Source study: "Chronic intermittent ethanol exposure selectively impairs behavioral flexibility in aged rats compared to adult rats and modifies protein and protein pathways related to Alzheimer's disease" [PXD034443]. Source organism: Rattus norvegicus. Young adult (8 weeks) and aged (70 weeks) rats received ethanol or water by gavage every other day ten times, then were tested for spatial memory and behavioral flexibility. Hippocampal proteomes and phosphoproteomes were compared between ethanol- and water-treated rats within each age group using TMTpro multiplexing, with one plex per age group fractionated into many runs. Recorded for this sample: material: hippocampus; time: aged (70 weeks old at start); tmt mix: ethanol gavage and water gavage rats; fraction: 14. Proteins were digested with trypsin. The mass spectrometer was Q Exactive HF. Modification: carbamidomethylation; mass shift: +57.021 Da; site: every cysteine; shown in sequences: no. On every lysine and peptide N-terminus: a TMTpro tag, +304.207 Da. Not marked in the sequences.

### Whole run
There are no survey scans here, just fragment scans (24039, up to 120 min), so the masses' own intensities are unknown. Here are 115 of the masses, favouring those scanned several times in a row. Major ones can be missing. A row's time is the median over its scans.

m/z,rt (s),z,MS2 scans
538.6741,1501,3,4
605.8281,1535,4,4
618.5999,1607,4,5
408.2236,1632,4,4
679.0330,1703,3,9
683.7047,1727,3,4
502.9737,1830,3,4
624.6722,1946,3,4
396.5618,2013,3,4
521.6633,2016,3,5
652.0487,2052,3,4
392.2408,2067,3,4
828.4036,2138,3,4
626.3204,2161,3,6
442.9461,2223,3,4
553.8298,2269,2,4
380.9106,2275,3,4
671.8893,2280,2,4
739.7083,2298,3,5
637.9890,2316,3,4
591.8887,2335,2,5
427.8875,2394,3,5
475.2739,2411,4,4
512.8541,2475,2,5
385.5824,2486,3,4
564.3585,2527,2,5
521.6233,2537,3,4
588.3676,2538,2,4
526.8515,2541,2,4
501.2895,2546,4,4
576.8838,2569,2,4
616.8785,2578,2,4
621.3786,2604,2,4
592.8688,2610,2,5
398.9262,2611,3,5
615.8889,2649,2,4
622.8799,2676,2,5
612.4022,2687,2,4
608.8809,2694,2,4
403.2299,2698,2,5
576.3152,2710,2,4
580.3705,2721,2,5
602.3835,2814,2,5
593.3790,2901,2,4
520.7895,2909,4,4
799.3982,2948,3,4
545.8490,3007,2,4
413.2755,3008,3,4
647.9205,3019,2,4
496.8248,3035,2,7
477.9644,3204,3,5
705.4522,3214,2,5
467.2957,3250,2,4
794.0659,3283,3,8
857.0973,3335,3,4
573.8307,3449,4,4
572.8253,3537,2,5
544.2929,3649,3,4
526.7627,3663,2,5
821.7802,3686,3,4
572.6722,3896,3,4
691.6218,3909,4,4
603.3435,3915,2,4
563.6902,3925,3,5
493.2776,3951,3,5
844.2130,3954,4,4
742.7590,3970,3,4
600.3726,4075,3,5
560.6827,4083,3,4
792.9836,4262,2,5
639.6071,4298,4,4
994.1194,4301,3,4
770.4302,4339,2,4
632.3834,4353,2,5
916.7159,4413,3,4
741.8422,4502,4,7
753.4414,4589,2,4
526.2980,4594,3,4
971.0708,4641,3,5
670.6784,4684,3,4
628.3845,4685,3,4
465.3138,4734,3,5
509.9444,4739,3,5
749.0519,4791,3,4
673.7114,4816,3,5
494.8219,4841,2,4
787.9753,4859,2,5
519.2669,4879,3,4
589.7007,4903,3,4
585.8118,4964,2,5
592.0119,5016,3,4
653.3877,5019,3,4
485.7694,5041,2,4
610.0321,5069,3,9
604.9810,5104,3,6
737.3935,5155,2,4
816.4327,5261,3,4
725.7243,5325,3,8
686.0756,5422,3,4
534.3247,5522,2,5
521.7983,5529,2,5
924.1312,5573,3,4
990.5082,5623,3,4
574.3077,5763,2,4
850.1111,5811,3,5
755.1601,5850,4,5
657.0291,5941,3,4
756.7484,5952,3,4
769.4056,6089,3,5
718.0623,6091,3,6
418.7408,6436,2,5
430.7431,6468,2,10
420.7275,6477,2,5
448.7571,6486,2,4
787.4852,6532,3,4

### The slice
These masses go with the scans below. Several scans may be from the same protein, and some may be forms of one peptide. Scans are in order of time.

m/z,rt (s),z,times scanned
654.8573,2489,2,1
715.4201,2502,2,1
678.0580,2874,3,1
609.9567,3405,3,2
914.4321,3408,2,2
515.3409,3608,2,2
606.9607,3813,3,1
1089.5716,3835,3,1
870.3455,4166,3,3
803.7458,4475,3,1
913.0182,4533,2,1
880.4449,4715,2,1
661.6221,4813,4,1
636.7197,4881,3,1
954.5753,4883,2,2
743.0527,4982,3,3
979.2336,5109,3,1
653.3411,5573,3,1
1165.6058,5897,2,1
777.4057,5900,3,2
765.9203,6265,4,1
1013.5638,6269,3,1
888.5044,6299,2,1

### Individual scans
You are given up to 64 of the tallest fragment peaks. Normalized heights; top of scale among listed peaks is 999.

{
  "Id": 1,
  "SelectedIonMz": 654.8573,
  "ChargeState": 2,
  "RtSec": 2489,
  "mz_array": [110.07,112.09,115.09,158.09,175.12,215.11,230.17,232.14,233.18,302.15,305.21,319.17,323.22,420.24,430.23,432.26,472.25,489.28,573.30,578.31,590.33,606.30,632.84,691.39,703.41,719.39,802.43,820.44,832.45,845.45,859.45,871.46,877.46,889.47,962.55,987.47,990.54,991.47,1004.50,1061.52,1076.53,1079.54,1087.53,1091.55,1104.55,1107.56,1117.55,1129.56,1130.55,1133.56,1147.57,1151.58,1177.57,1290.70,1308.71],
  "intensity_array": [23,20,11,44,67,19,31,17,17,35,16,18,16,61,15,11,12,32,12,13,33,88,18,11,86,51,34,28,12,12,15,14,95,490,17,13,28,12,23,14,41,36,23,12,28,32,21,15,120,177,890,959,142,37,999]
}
Suggested sequence: DGEITGLSGR (prob. 0.99)
Protein: Tripeptidyl-peptidase 2 (Tpp2, Q64560)
Interpreted peaks: immonium R-NH3 112.09, y1-NH3 158.09, y1 175.12, y2-NH3 215.11, y2 232.14, y3-NH3 302.15, tag ion 305.21, y3 319.17, b1 420.24, y4 432.26, y5-NH3 472.25, y5 489.28, y6-NH3 573.30, a3 578.31, y6 590.33, b3 606.30, a4 691.39, y7 703.41, b4 719.39, b5-H2O 802.43, b5 820.44, y8 832.45, b6-H2O 859.45, y9-H2O 871.46, b6 877.46, y9 889.47, a7 962.55, b7 990.54, p 1308.71

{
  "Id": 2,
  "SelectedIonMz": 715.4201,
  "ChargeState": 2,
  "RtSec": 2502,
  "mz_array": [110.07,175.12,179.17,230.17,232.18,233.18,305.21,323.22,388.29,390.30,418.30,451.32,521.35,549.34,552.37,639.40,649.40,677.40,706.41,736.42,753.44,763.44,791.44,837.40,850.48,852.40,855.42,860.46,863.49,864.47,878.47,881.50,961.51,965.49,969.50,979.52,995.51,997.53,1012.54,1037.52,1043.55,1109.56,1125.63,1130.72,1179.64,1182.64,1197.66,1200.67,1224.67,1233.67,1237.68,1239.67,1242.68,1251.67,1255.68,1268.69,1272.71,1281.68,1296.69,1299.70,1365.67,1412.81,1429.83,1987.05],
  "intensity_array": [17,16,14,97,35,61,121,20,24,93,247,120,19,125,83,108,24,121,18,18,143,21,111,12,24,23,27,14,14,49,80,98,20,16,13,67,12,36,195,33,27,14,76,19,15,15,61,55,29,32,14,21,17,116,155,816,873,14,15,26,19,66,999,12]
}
Suggested sequence: LMQNSTK (prob. 0.99)
Protein: Phospholipid-transporting ATPase (Atp8a2, A0A8I5ZQP3)
Interpreted peaks: tag ion 305.21, a1 390.30, b1 418.30, y1 451.32, a2 521.35, b2 549.34, y2 552.37, y3 639.40, a3 649.40, b3 677.40, p-H2O 2+ 706.41, y4-NH3 736.42, y4 753.44, a4 763.44, b4 791.44, a5 850.48, b5-H2O 860.46, y5-H2O 863.49, y5-NH3 864.47, b5 878.47, y5 881.50, b6-H2O 961.51, b6 979.52, y6-NH3 995.51, y6 1012.54, p 1429.83

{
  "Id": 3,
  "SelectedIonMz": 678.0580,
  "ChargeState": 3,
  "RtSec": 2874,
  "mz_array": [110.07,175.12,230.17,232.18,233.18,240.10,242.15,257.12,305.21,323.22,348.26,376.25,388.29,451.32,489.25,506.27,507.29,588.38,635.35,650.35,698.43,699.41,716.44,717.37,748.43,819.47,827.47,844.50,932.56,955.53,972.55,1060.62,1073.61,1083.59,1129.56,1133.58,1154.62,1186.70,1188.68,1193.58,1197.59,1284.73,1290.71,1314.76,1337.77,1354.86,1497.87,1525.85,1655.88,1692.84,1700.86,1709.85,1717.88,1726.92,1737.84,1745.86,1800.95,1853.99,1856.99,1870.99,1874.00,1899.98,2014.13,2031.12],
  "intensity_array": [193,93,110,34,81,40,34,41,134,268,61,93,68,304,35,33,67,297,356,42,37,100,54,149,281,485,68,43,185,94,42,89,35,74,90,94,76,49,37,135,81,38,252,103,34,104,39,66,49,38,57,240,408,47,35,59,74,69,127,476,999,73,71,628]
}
Suggested sequence: AMQLALQQQQHK (prob. 0.99)
Protein: Non-lysosomal glucosylceramidase (Gba2, Q5M868)
Interpreted peaks: immonium H 110.07, tag ion 305.21, a1 348.26, b1 376.25, y1 451.32, b2 507.29, y2 588.38, b3 635.35, y3-H2O 698.43, y9 2+ 699.41, y3 716.44, b4 748.43, b5 819.47, y4-NH3 827.47, y4 844.50, b6 932.56, y5-NH3 955.53, y5 972.55, b7 1060.62, y6-NH3 1083.59, b8 1188.68, y8 1284.73

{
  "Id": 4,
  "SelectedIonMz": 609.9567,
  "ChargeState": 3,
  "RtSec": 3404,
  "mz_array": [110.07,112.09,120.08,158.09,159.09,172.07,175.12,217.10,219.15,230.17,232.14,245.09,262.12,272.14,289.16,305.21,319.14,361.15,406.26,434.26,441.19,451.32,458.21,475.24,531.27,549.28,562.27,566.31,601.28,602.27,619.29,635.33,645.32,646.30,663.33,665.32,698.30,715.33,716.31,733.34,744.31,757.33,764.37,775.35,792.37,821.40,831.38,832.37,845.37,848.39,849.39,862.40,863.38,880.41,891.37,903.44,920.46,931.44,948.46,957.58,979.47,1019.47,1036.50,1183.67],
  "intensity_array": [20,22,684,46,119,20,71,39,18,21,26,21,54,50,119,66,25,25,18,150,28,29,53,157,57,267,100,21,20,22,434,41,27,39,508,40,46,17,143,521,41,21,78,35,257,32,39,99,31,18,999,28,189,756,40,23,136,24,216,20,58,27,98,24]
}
Suggested sequence: EDNEGVFNGSWGGR (prob. 0.99)
Protein: Alpha-aminoadipic semialdehyde dehydrogenase (Aldh7a1, Q64057)
Interpreted peaks: immonium R-NH3 112.09, immonium F 120.08, y1-NH3 158.09, immonium W 159.09, int(NG) 172.07, y1 175.12, y2 232.14, int(FN) 262.12, y3-NH3 272.14, y3 289.16, tag ion 305.21, int(FNG) 319.14, a1 406.26, b1 434.26, y4-NH3 458.21, y4 475.24, b2-H2O 531.27, b2 549.28, y5 562.27, y6-H2O 601.28, y6-NH3 602.27, y6 619.29, a3 635.33, b3-H2O 645.32, b3-NH3 646.30, b3 663.33, y7-H2O 715.33, y7-NH3 716.31, y7 733.34, a4 764.37, b4-NH3 775.35, b4 792.37, a5 821.40, b5-H2O 831.38, b5-NH3 832.37, b5 849.39, y8-H2O 862.40, y8-NH3 863.38, y8 880.41, a6 920.46, b6-NH3 931.44, b6 948.46, y9 979.47, y10-NH3 1019.47, y10 1036.50

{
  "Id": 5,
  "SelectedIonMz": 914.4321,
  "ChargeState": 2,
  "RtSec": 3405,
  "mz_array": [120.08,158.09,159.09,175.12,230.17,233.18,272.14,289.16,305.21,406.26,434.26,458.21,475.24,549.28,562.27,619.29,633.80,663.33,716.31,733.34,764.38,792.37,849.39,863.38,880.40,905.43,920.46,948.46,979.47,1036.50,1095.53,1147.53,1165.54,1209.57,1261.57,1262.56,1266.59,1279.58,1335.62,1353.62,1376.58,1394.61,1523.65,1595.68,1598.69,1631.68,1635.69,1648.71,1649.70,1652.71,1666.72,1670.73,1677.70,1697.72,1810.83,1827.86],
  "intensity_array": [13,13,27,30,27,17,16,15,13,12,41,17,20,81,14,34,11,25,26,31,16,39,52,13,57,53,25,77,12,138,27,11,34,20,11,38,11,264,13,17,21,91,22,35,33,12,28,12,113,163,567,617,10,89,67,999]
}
The same neutral mass as scan 4, in a different charge state and at about the same time. Recurring here: that scan's y3, y4, y5, y6, y7, y8, y9 and y10.
Suggested sequence: EDNEGVFNGSWGGR (prob. 0.99)
Protein: Alpha-aminoadipic semialdehyde dehydrogenase (Aldh7a1, Q64057)
Interpreted peaks: immonium F 120.08, y1-NH3 158.09, immonium W 159.09, y1 175.12, y3-NH3 272.14, y3 289.16, tag ion 305.21, a1 406.26, b1 434.26, y4-NH3 458.21, y4 475.24, b2 549.28, y5 562.27, y6 619.29, b3 663.33, y7-NH3 716.31, y7 733.34, a4 764.38, b4 792.37, b5 849.39, y8-NH3 863.38, y8 880.40, p-H2O 2+ 905.43, a6 920.46, b6 948.46, y9 979.47, y10 1036.50, b7 1095.53, y11-H2O 1147.53, y11 1165.54, b8 1209.57, y12-H2O 1261.57, y12-NH3 1262.56, b9 1266.59, y12 1279.58, b10-H2O 1335.62, b10 1353.62, y13 1394.61, p 1827.86

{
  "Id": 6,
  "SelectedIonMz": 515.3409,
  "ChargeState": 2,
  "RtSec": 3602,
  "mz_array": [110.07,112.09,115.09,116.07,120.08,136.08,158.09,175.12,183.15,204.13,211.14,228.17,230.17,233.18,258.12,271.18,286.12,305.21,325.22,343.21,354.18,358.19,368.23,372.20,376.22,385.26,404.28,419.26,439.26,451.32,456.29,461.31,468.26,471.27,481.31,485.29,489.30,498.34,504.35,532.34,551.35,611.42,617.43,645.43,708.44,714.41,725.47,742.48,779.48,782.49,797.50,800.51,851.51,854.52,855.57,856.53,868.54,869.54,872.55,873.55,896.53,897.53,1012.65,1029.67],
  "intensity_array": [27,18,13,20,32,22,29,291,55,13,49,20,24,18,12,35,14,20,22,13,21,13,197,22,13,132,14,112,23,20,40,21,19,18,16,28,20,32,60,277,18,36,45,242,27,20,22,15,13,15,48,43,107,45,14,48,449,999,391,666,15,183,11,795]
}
Suggested sequence: GAVIPIR (prob. 0.30)
Protein: S-adenosylmethionine synthase isoform type-2 (Mat2a, P18298), if the peptide is right
Interpreted peaks: immonium R-NH3 112.09, y1-NH3 158.09, y1 175.12, y2-NH3 271.18, tag ion 305.21, y3-NH3 368.23, y3 385.26, y4-NH3 481.31, y4 498.34, a3 504.35, b3 532.34, a4 617.43, b4 645.43, b5 742.48, b6 855.57, p 1029.67

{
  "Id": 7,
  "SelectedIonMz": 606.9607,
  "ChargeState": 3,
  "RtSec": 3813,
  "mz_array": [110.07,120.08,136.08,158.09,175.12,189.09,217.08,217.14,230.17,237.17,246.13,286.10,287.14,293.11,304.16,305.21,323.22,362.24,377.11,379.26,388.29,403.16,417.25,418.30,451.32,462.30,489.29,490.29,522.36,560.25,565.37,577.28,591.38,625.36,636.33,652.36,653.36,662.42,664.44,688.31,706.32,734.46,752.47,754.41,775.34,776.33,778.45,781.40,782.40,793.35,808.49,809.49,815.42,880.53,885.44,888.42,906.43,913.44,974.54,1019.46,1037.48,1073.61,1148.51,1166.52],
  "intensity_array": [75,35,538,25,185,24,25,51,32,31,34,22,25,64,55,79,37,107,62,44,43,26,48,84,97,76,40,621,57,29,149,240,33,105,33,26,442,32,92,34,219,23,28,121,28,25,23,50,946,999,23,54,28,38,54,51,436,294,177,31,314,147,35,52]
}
Suggested sequence: GQYEMLSECLER (prob. 0.99)
Protein: Tetratricopeptide repeat protein 7B (Ttc7b, A0A8I6A7F1)
Interpreted peaks: immonium Y 136.08, y1-NH3 158.09, y1 175.12, int(SE-CO) 189.09, int(SE) 217.08, y2-NH3 287.14, int(YE) 293.11, y2 304.16, tag ion 305.21, b1 362.24, int(SEC) 377.11, int(ECL) 403.16, y3 417.25, a2 462.30, b2 490.29, y4-NH3 560.25, y4 577.28, a3 625.36, b3-NH3 636.33, b3 653.36, y5-H2O 688.31, y5 706.32, a4 754.41, y6-H2O 775.34, y6-NH3 776.33, b4 782.40, y6 793.35, a5 885.44, y7-H2O 888.42, y7 906.43, b5 913.44, y8-H2O 1019.46, y8 1037.48, y9-H2O 1148.51, y9 1166.52

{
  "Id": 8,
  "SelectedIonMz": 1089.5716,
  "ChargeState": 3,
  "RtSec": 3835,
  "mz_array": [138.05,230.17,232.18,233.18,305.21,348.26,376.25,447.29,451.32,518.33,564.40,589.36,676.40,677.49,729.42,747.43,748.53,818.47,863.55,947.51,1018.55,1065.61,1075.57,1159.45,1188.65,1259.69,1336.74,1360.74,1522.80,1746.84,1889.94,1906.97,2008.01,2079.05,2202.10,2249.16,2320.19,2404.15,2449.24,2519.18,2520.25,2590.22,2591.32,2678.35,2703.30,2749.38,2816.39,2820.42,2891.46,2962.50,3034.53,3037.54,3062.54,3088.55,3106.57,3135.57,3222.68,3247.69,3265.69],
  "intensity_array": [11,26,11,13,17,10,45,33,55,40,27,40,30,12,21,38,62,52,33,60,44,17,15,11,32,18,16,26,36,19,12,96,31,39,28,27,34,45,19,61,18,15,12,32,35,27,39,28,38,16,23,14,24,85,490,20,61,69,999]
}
Suggested sequence: AAAASAAEAGIATPGTEGERDSDDALLK (prob. 0.99)
Protein: 26S proteasome non-ATPase regulatory subunit 4 (Psmd4, A6K2U1)
Interpreted peaks: tag ion 305.21, a1 348.26, b1 376.25, b2 447.29, y1 451.32, b3 518.33, y2 564.40, b4 589.36, b5 676.40, y3 677.49, b6-H2O 729.42, b6 747.43, y4 748.53, b7 818.47, y5 863.55, b8 947.51, b9 1018.55, y7 1065.61, b10 1075.57, b11 1188.65, b12 1259.69, y9 1336.74, b13 1360.74, y11 1522.80, y15-NH3 1889.94, y15 1906.97, y16 2008.01, y17 2079.05, b21 2202.10, y19 2249.16, y20 2320.19, b23 2404.15, y21 2449.24, b24 2519.18, b25 2590.22, y23 2591.32, y24 2678.35, b26 2703.30, y25 2749.38, b27 2816.39, y26 2820.42, y27 2891.46

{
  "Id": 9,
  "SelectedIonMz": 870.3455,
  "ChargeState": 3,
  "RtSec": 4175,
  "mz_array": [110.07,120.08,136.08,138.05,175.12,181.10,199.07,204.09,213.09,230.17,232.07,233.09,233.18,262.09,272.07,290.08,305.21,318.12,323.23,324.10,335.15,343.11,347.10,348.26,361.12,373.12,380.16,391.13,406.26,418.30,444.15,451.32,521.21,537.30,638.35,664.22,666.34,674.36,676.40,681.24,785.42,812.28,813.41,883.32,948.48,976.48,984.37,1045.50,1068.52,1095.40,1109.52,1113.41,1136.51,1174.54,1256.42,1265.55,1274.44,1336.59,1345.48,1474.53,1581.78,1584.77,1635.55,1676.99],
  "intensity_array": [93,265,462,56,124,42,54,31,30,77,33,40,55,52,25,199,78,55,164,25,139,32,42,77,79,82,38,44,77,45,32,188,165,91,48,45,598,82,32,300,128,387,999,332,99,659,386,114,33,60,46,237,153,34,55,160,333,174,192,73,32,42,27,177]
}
Suggested sequence: TMEFYCEACETAMCGECR (prob. 0.99)
Protein: Tripartite motif-containing protein 3 (Trim3, O70277)
Interpreted peaks: immonium F 120.08, immonium Y 136.08, y1 175.12, int(AC) 232.07, int(CE-CO) 262.09, int(CE-H2O) 272.07, int(CE) 290.08, tag ion 305.21, y2-NH3 318.12, int(YC) 324.10, y2 335.15, int(CEA-H2O) 343.11, int(CGE) 347.10, int(CEA) 361.12, int(CET-H2O) 373.12, int(CET) 391.13, b1 406.26, y4 521.21, b2 537.30, a3 638.35, y5-NH3 664.22, b3 666.34, y5 681.24, a4 785.42, y6 812.28, b4 813.41, y7 883.32, a5 948.48, b5 976.48, y8 984.37, y9-H2O 1095.40, y9 1113.41, b6 1136.51, y10-NH3 1256.42, b7 1265.55, b8 1336.59

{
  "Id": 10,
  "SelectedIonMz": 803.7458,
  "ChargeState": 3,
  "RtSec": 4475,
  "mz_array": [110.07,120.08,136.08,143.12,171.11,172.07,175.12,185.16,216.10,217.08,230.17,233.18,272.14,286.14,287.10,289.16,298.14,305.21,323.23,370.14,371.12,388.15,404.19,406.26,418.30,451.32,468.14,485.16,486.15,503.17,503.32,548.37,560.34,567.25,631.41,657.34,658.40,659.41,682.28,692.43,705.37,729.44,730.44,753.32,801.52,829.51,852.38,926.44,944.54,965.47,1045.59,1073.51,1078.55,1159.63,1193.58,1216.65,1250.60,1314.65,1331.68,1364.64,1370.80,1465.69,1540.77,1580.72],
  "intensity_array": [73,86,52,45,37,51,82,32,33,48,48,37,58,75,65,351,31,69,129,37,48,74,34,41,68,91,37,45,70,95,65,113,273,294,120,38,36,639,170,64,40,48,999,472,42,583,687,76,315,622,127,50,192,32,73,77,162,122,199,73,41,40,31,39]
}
Suggested sequence: PTGVAVDTNGDIIVADYDNR (prob. 0.98)
Protein: Tripartite motif-containing protein 3 (Trim3, O70277)
Interpreted peaks: immonium Y 136.08, int(VA-CO) 143.12, int(VA) 171.11, int(NG) 172.07, y1 175.12, int(TN) 216.10, int(DT) 217.08, y2-NH3 272.14, int(AVD) 286.14, int(NGD) 287.10, y2 289.16, tag ion 305.21, int(DTNG) 388.15, y3 404.19, b2 503.32, b3 560.34, y4 567.25, a4 631.41, b4 659.41, y5 682.28, b5 730.44, y6 753.32, a6 801.52, b6 829.51, y7 852.38, b7 944.54, y8 965.47, b8 1045.59, y9 1078.55, b9 1159.63, y10 1193.58, b10 1216.65, y11 1250.60, b11-NH3 1314.65, b11 1331.68, y12 1364.64, y13 1465.69, y14 1580.72

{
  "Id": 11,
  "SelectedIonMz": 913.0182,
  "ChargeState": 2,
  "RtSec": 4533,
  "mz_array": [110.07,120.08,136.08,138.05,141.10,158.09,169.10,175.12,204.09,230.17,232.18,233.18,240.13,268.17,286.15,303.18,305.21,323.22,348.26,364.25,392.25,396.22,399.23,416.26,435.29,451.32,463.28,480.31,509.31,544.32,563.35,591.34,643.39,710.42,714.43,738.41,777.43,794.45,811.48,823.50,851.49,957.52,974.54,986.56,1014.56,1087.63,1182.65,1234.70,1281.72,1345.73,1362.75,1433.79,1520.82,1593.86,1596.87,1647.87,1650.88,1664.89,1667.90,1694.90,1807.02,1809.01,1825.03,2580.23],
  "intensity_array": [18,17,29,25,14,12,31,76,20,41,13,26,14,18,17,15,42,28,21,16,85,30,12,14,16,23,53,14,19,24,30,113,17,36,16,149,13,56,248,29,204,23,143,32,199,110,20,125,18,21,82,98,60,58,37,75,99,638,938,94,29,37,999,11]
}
Suggested sequence: SAQFLYPAVQLQR (prob. 0.99)
Protein: Alpha-mannosidase 2C1 (Man2c1, P21139)
Interpreted peaks: immonium F 120.08, immonium Y 136.08, y1-NH3 158.09, y1 175.12, int(PAV) 268.17, y2-NH3 286.15, y2 303.18, tag ion 305.21, a1 364.25, b1 392.25, int(PAVQ) 396.22, y3-NH3 399.23, y3 416.26, a2 435.29, b2 463.28, int(PAVQL) 509.31, y4 544.32, a3 563.35, b3 591.34, y5 643.39, a4 710.42, y6 714.43, b4 738.41, y7-NH3 794.45, y7 811.48, a5 823.50, b5 851.49, y8-NH3 957.52, y8 974.54, a6 986.56, b6 1014.56, y9 1087.63, b8 1182.65, y10 1234.70, b9 1281.72, y11-NH3 1345.73, y11 1362.75, y12 1433.79, p 1825.03

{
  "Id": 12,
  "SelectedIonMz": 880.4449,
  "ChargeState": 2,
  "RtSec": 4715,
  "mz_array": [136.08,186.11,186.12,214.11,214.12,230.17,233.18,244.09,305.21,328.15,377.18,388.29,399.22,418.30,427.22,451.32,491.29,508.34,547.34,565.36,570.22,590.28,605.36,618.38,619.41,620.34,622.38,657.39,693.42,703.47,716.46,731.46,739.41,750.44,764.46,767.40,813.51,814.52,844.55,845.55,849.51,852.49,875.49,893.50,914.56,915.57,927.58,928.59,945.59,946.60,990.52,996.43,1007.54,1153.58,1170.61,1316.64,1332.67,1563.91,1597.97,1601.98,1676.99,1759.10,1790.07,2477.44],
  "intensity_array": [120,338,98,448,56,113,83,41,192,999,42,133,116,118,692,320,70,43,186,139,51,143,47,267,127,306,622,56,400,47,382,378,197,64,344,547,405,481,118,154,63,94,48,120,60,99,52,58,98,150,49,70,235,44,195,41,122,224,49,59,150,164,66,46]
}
Suggested sequence: no reliable match

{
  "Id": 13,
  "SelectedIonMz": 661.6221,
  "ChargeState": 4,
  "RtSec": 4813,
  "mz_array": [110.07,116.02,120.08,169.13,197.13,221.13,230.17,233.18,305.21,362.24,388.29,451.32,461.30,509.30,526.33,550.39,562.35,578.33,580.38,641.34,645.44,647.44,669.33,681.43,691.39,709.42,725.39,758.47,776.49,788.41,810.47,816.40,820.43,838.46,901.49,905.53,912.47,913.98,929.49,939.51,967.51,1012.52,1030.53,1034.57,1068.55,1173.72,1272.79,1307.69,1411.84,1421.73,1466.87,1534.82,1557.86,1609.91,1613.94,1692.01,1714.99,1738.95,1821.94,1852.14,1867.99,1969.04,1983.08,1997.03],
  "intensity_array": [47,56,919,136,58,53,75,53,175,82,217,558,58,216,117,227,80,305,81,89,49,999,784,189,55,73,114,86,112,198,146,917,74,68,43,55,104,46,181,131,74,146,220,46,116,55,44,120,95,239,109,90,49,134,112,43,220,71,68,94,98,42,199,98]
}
Suggested sequence: GFCFITFKEEEPVK (prob. 0.99)
Protein: Heterogeneous nuclear ribonucleoprotein D0 (Hnrnpd, Q9JJ54)
Interpreted peaks: immonium F 120.08, int(PV-CO) 169.13, int(PV) 197.13, tag ion 305.21, b1 362.24, y1 451.32, b2 509.30, y2 550.39, int(KE) 562.35, int(FK) 580.38, a3 641.34, y3 647.44, b3 669.33, int(TFK) 681.43, int(KEE) 691.39, int(FKE) 709.42, y4-H2O 758.47, y4 776.49, a4 788.41, int(TFKE) 810.47, b4 816.40, int(KEEE) 820.43, int(FKEE) 838.46, a5 901.49, y5 905.53, b5 929.49, b6-H2O 1012.52, b6 1030.53, y6 1034.57, y7 1466.87, b8 1609.91, y8 1613.94, y9 1714.99, b9 1738.95, b10 1867.99, a11 1969.04, b11 1997.03

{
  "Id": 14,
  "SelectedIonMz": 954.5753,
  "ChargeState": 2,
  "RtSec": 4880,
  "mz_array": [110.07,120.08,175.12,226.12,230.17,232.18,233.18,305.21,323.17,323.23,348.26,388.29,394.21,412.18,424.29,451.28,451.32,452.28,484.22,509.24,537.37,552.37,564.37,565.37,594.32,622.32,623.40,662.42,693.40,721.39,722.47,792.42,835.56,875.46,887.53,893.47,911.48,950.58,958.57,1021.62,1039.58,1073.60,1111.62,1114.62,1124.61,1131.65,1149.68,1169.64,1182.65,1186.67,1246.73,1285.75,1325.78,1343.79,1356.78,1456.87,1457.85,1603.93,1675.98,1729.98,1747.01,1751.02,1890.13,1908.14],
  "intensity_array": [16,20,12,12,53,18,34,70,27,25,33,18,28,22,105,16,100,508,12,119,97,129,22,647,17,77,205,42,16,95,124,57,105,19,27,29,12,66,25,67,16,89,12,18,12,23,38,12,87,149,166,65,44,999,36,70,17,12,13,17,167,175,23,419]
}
Suggested sequence: FLPPQADIVATK (prob. 0.99)
Protein: Amino acid transporter heavy chain SLC3A2 (Slc3a2, Q794F9)
Interpreted peaks: immonium F 120.08, int(PQ) 226.12, tag ion 305.21, int(PPQ) 323.17, int(PPQA) 394.21, int(PQAD) 412.18, a1 424.29, y1 451.32, b1 452.28, int(PPQAD) 509.24, a2 537.37, y2 552.37, b2 565.37, int(PPQADI) 622.32, y3 623.40, b3 662.42, y4 722.47, y5 835.56, b5 887.53, y6 950.58, b6 958.57, y7 1021.62, b7 1073.60, y8 1149.68, b8-NH3 1169.64, y9 1246.73, b9 1285.75, y10-H2O 1325.78, y10 1343.79, b10 1356.78, y11 1456.87, p 1908.14

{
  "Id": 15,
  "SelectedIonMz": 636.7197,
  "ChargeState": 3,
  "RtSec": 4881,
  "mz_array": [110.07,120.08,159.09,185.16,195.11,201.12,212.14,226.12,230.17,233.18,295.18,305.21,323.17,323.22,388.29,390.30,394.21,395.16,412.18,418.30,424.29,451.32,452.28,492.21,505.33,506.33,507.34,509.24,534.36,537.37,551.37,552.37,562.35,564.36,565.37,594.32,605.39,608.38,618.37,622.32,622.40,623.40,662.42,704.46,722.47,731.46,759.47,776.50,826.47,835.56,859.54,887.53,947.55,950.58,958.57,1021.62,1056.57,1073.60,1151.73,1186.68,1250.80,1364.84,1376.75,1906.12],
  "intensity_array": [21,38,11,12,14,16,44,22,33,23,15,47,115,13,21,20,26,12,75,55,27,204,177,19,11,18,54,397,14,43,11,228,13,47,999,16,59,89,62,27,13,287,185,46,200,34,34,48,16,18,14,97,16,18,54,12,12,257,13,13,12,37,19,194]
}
The same neutral mass as scan 14, at another charge and at about the same time. Recurring here: that scan's b7, y1, y2, y3, y4, y5, y6 and y7.
Suggested sequence: FLPPQADIVATK (prob. 0.99)
Protein: Amino acid transporter heavy chain SLC3A2 (Slc3a2, Q794F9)
Interpreted peaks: immonium F 120.08, int(PP) 195.11, int(PQ) 226.12, tag ion 305.21, int(PPQ) 323.17, int(PPQA) 394.21, int(PQAD) 412.18, a1 424.29, y1 451.32, b1 452.28, int(PPQAD) 509.24, y2-H2O 534.36, a2 537.37, y2 552.37, b2 565.37, y3-H2O 605.39, int(PPQADI) 622.32, y3 623.40, b3 662.42, y4-H2O 704.46, y4 722.47, b4 759.47, y5 835.56, a5 859.54, b5 887.53, y6 950.58, b6 958.57, y7 1021.62, b7-NH3 1056.57, b7 1073.60, b8 1186.68

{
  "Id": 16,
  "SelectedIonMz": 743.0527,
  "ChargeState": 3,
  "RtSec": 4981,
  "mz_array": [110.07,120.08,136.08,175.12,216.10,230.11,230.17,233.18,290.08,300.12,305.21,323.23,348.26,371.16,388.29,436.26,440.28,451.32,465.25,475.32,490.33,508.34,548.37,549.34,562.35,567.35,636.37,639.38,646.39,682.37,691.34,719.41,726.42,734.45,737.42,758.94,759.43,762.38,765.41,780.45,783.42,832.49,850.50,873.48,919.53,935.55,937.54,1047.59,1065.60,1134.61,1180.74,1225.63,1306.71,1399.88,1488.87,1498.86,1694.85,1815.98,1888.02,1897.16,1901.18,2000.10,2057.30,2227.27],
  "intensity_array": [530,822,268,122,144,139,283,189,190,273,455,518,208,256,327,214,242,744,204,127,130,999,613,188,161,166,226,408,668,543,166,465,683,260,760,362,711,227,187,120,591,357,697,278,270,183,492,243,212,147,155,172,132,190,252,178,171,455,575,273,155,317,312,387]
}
Suggested sequence: MLSTLSQCEFSMGK (prob. 0.99)
Protein: THO complex subunit 7 (Thoc7, A0A8I6ABD9)
Interpreted peaks: immonium F 120.08, tag ion 305.21, b1 436.26, y1 451.32, y2-H2O 490.33, y2 508.34, b2 549.34, b3 636.37, y3 639.38, b4-H2O 719.41, y4 726.42, b4 737.42, b5-H2O 832.49, b5 850.50, y5 873.48, b6-H2O 919.53, b6 937.54, b7-H2O 1047.59, b7 1065.60, b8 1225.63

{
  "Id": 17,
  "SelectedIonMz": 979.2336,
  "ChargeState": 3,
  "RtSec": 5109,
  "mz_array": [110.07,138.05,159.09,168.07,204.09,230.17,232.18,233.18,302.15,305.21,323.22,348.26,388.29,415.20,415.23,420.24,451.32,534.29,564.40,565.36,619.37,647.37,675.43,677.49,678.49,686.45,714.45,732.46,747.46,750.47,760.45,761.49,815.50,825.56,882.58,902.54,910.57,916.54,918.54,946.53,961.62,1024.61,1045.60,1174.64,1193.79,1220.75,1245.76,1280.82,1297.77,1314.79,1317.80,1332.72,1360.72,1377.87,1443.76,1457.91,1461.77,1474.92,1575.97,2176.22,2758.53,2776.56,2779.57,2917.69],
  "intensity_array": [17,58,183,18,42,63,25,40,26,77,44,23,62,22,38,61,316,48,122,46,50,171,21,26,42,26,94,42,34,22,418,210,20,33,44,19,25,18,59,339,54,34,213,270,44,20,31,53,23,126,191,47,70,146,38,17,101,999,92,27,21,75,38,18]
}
Suggested sequence: DNLLWVEWTPPSKPVNK (prob. 0.99)
Protein: Interleukin-6 receptor subunit beta (Il6st, P40190)
Interpreted peaks: immonium W 159.09, tag ion 305.21, int(WVE) 415.20, b1 420.24, y1 451.32, b2 534.29, y2 565.36, a3 619.37, b3 647.37, int(PPSK) 714.45, a4 732.46, b4 760.45, y4 761.49, int(PPSKPV) 910.57, a5 918.54, b5 946.53, b6 1045.60, b7 1174.64, y5 1193.79, y6 1280.82, a8 1332.72, b8 1360.72, y7 1377.87, b9-H2O 1443.76, y8-NH3 1457.91, b9 1461.77, y8 1474.92, y9 1575.97

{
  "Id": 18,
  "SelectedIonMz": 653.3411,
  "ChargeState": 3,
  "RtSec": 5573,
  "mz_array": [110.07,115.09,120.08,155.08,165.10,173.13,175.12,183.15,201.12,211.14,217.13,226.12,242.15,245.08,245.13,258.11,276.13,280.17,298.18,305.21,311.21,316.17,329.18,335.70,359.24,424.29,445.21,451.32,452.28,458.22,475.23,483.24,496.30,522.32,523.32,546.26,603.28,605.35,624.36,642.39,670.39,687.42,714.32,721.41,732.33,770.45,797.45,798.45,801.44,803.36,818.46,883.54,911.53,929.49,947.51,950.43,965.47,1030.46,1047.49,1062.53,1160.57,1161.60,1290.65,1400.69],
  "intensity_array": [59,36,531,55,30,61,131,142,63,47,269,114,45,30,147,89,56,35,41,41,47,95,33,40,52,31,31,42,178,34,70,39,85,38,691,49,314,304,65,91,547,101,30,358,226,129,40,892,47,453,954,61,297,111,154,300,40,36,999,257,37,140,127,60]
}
Suggested sequence: FAFQLPFAEGAGDGAR (prob. 0.99)
Protein: Protein phosphatase 1, regulatory subunit 3F (Ppp1r3f, A0A8I6AHW4)
Interpreted peaks: immonium F 120.08, y1 175.12, int(LP-CO) 183.15, int(LP) 211.14, int(PF-CO) 217.13, int(QL) 242.15, int(PF) 245.13, int(AEG) 258.11, int(FQ) 276.13, tag ion 305.21, int(PFA) 316.17, a1 424.29, int(PFAE) 445.21, b1 452.28, y5 475.23, b2 523.32, y6 546.26, y7 603.28, a3 642.39, b3 670.39, y8-H2O 714.32, y8 732.33, a4 770.45, b4 798.45, y9 803.36, a5 883.54, b5 911.53, y10 950.43, y11-NH3 1030.46, y11 1047.49, y12 1160.57

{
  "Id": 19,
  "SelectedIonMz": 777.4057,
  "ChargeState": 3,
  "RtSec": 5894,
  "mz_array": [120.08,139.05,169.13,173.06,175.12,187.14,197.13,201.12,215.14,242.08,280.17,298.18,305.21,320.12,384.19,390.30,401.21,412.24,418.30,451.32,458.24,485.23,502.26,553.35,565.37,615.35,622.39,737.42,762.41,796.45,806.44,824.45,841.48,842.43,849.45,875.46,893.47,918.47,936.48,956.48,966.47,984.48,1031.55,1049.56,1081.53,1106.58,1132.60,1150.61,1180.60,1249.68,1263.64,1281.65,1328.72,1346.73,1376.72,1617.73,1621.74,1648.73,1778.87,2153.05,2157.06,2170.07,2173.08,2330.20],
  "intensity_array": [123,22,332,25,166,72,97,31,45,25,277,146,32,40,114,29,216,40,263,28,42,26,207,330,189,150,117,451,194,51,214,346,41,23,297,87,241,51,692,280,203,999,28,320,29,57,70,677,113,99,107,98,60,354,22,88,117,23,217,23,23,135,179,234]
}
Suggested sequence: LFGDSCPVTLSSFLTPER (prob. 0.99)
Protein: Alpha-mannosidase 2C1 (Man2c1, P21139)
Interpreted peaks: immonium F 120.08, int(PV-CO) 169.13, int(GD) 173.06, y1 175.12, int(TL-CO) 187.14, int(PV) 197.13, int(VT) 201.12, int(TL) 215.14, int(PVT-H2O) 280.17, int(PVT) 298.18, tag ion 305.21, int(FGD) 320.12, y3-NH3 384.19, a1 390.30, y3 401.21, b1 418.30, y4-NH3 485.23, y4 502.26, b2 565.37, y5 615.35, b3 622.39, b4 737.42, y6 762.41, a5 796.45, b5-H2O 806.44, b5 824.45, y7 849.45, y8-H2O 918.47, y8 936.48, a6 956.48, b6-H2O 966.47, b6 984.48, y9-H2O 1031.55, y9 1049.56, b7 1081.53, y10-H2O 1132.60, y10 1150.61, b8 1180.60, y11 1249.68, b9-H2O 1263.64, b9 1281.65, y12-H2O 1328.72, y12 1346.73, b10-H2O 1376.72, p 2330.20

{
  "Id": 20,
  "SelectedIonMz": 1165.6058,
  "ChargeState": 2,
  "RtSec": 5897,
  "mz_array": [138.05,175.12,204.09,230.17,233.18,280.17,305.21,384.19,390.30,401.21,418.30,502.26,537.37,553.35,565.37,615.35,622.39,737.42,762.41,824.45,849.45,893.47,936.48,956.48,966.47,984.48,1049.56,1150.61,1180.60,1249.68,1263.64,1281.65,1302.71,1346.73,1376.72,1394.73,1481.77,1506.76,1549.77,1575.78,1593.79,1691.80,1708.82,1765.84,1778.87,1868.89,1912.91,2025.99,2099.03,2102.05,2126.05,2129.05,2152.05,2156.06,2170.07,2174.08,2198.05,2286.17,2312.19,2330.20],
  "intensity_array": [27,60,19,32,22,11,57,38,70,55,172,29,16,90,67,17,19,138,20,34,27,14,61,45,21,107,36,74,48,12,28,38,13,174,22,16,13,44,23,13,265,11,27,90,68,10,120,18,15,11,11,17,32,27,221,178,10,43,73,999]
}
Same neutral mass as scan 19, at another charge and at about the same time. Recurring here: scan 19's y5, y6, y7, y8, y9, y10, y11 and y12.
Suggested sequence: LFGDSCPVTLSSFLTPER (prob. 0.99)
Protein: Alpha-mannosidase 2C1 (Man2c1, P21139)
Interpreted peaks: y1 175.12, tag ion 305.21, y3-NH3 384.19, a1 390.30, y3 401.21, b1 418.30, y4 502.26, a2 537.37, b2 565.37, y5 615.35, b3 622.39, b4 737.42, y6 762.41, b5 824.45, y7 849.45, y8 936.48, a6 956.48, b6-H2O 966.47, b6 984.48, y9 1049.56, y10 1150.61, b8 1180.60, y11 1249.68, b9-H2O 1263.64, b9 1281.65, y12 1346.73, b10-H2O 1376.72, b10 1394.73, b11 1481.77, y13 1506.76, y14-H2O 1575.78, y14 1593.79, y15-NH3 1691.80, y15 1708.82, y16 1765.84, y17 1912.91, p 2330.20

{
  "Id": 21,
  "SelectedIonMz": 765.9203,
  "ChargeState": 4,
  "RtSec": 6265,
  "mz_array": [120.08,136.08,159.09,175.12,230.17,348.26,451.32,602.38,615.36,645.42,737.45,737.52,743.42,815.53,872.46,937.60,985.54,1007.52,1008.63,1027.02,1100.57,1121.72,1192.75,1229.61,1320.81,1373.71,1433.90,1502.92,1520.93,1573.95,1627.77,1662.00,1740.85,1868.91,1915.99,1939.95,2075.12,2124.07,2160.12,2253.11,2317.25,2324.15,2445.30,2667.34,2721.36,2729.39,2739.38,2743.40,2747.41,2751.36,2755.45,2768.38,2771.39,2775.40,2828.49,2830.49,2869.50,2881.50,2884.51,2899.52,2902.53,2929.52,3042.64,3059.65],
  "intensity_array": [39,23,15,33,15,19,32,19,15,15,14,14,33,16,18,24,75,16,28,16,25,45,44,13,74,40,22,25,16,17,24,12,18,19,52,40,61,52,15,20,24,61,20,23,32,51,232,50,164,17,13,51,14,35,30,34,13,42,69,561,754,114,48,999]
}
Suggested sequence: KAEALAQISAAFEDLEQALQQR, carrying a sodium ion in place of a proton (+21.982 Da) at an undetermined site (prob. 0.90)
Protein: Tripartite motif-containing protein 3 (Trim3, O70277)
Interpreted peaks: immonium F 120.08, y1 175.12, y5 615.36, b1 737.52, y6 743.42, y7 872.46, b3 937.60, y8 985.54, b4 1008.63, y18 2+ 1027.02, y9 1100.57, b5 1121.72, b6 1192.75, b7 1320.81, b8 1433.90, b9-H2O 1502.92, b9 1520.93, b10-H2O 1573.95, y14 1627.77, y15 1740.85, y16 1868.91, y17 1939.95, y19 2124.07, y20 2253.11, y21 2324.15, b21-NH3 2869.50

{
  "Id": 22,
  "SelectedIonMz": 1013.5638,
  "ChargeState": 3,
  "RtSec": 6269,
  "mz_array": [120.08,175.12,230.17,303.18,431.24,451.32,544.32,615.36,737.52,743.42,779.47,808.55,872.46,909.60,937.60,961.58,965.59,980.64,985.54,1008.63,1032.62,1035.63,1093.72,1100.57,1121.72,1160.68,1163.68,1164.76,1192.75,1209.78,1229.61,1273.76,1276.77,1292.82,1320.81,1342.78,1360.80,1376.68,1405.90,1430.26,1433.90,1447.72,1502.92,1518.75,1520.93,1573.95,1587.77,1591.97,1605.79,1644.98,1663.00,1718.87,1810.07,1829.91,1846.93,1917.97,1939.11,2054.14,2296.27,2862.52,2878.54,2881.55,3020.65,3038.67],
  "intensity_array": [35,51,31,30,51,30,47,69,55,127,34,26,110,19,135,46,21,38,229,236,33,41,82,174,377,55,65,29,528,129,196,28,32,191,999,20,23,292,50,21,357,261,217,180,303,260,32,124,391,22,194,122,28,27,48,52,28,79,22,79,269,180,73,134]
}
Compared with scan 21, the neutral mass is about 21.98 Da lighter. Recurring here: scan 21's b8, b9, y1, y5, y6, y7, y8 and y9. Moved by the same mass: that scan's y14 to 1605.79, y15 to 1718.87, y16 to 1846.93, y17 to 1917.97.
Suggested sequence: KAEALAQISAAFEDLEQALQQR (prob. 0.99)
Protein: Tripartite motif-containing protein 3 (Trim3, O70277)
Interpreted peaks: immonium F 120.08, y1 175.12, y2 303.18, y3 431.24, y4 544.32, y5 615.36, b1 737.52, y6 743.42, b2 808.55, y7 872.46, a3 909.60, b3 937.60, a4 980.64, y8 985.54, b4 1008.63, a5 1093.72, y9 1100.57, b5 1121.72, a6 1164.76, b6 1192.75, y10 1229.61, a7 1292.82, b7 1320.81, y11 1376.68, a8 1405.90, b8 1433.90, y12 1447.72, b9-H2O 1502.92, y13 1518.75, b9 1520.93, b10-H2O 1573.95, y14-H2O 1587.77, b10 1591.97, y14 1605.79, b11-H2O 1644.98, b11 1663.00, y15 1718.87, b12 1810.07, y16-NH3 1829.91, y16 1846.93, y17 1917.97, b13 1939.11, b14 2054.14, b16 2296.27, p 3038.67

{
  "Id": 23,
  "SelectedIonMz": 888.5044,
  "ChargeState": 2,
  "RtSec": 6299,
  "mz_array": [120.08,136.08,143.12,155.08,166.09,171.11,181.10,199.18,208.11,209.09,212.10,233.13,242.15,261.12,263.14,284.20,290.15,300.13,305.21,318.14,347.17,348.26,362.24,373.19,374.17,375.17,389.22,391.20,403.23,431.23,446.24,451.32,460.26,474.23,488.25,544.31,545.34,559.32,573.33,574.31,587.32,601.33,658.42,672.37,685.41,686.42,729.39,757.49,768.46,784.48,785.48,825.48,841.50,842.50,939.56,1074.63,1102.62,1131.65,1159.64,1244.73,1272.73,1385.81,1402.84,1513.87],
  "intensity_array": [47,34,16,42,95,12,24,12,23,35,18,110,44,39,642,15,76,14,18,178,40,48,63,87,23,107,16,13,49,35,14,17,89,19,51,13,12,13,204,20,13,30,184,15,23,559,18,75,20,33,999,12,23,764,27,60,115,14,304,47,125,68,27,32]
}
Suggested sequence: GPNIVGPYGILQPF (prob. 0.99)
Protein: NADH-ubiquinone oxidoreductase chain 1 (Mt-nd1, P03889)
Interpreted peaks: immonium F 120.08, immonium Y 136.08, int(GI-CO) 143.12, int(GP) 155.08, y1 166.09, int(GI) 171.11, int(PN) 212.10, int(PY-CO) 233.13, int(LQ) 242.15, int(PY) 261.12, y2 263.14, int(GIL) 284.20, tag ion 305.21, int(GPY) 318.14, b1 362.24, y3-H2O 373.19, y3-NH3 374.17, int(GPYG) 375.17, y3 391.20, int(PYGI) 431.23, int(PYGIL) 544.31, a3 545.34, b3 573.33, a4 658.42, int(PYGILQ) 672.37, b4 686.42, a5 757.49, b5-NH3 768.46, b5 785.48, b6-NH3 825.48, b6 842.50, b7 939.56, a8 1074.63, b8 1102.62, a9 1131.65, b9 1159.64, a10 1244.73, b10 1272.73, b11 1385.81, b12 1513.87

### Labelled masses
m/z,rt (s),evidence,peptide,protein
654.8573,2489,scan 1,DGEITGLSGR,Tpp2
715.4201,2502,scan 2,LMQNSTK,Atp8a2
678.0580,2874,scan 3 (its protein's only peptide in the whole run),AMQLALQQQQHK,Gba2 (rests on one peptide)
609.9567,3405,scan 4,EDNEGVFNGSWGGR,Aldh7a1
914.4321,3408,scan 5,EDNEGVFNGSWGGR,Aldh7a1
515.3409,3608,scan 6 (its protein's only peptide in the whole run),GAVIPIR (only a guess),"Mat2a, if the peptide is right (rests on one peptide)"
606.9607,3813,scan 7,GQYEMLSECLER,Ttc7b
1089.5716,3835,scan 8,AAAASAAEAGIATPGTEGERDSDDALLK,Psmd4
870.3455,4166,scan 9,TMEFYCEACETAMCGECR,Trim3
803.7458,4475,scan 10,PTGVAVDTNGDIIVADYDNR,Trim3
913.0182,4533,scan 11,SAQFLYPAVQLQR,Man2c1
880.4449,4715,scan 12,unlabelled,-
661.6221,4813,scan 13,GFCFITFKEEEPVK,Hnrnpd
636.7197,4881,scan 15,FLPPQADIVATK,Slc3a2
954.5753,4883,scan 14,FLPPQADIVATK,Slc3a2
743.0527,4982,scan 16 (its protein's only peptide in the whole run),MLSTLSQCEFSMGK,Thoc7 (rests on one peptide)
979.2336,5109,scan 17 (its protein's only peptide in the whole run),DNLLWVEWTPPSKPVNK,Il6st (rests on one peptide)
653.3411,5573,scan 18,FAFQLPFAEGAGDGAR,Ppp1r3f
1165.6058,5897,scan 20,LFGDSCPVTLSSFLTPER,Man2c1
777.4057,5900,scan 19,LFGDSCPVTLSSFLTPER,Man2c1
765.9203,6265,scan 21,KAEALAQISAAFEDLEQALQQR with a sodium ion in place of a proton (+21.982 Da); the site is not settled,Trim3
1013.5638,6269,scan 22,KAEALAQISAAFEDLEQALQQR,Trim3
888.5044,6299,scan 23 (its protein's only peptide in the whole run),GPNIVGPYGILQPF,Mt-nd1 (rests on one peptide)

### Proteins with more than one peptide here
- Scans 9, 10, 21 and 22: 3 peptides of Tripartite motif-containing protein 3 (Trim3, O70277). These scans cover residues 122-139, 194-215 and 536-555 of its 744 residues.
- Scans 11, 19 and 20: 2 peptides of Alpha-mannosidase 2C1 (Man2c1, P21139). These scans cover residues 35-52 and 553-565 of its 1040 residues.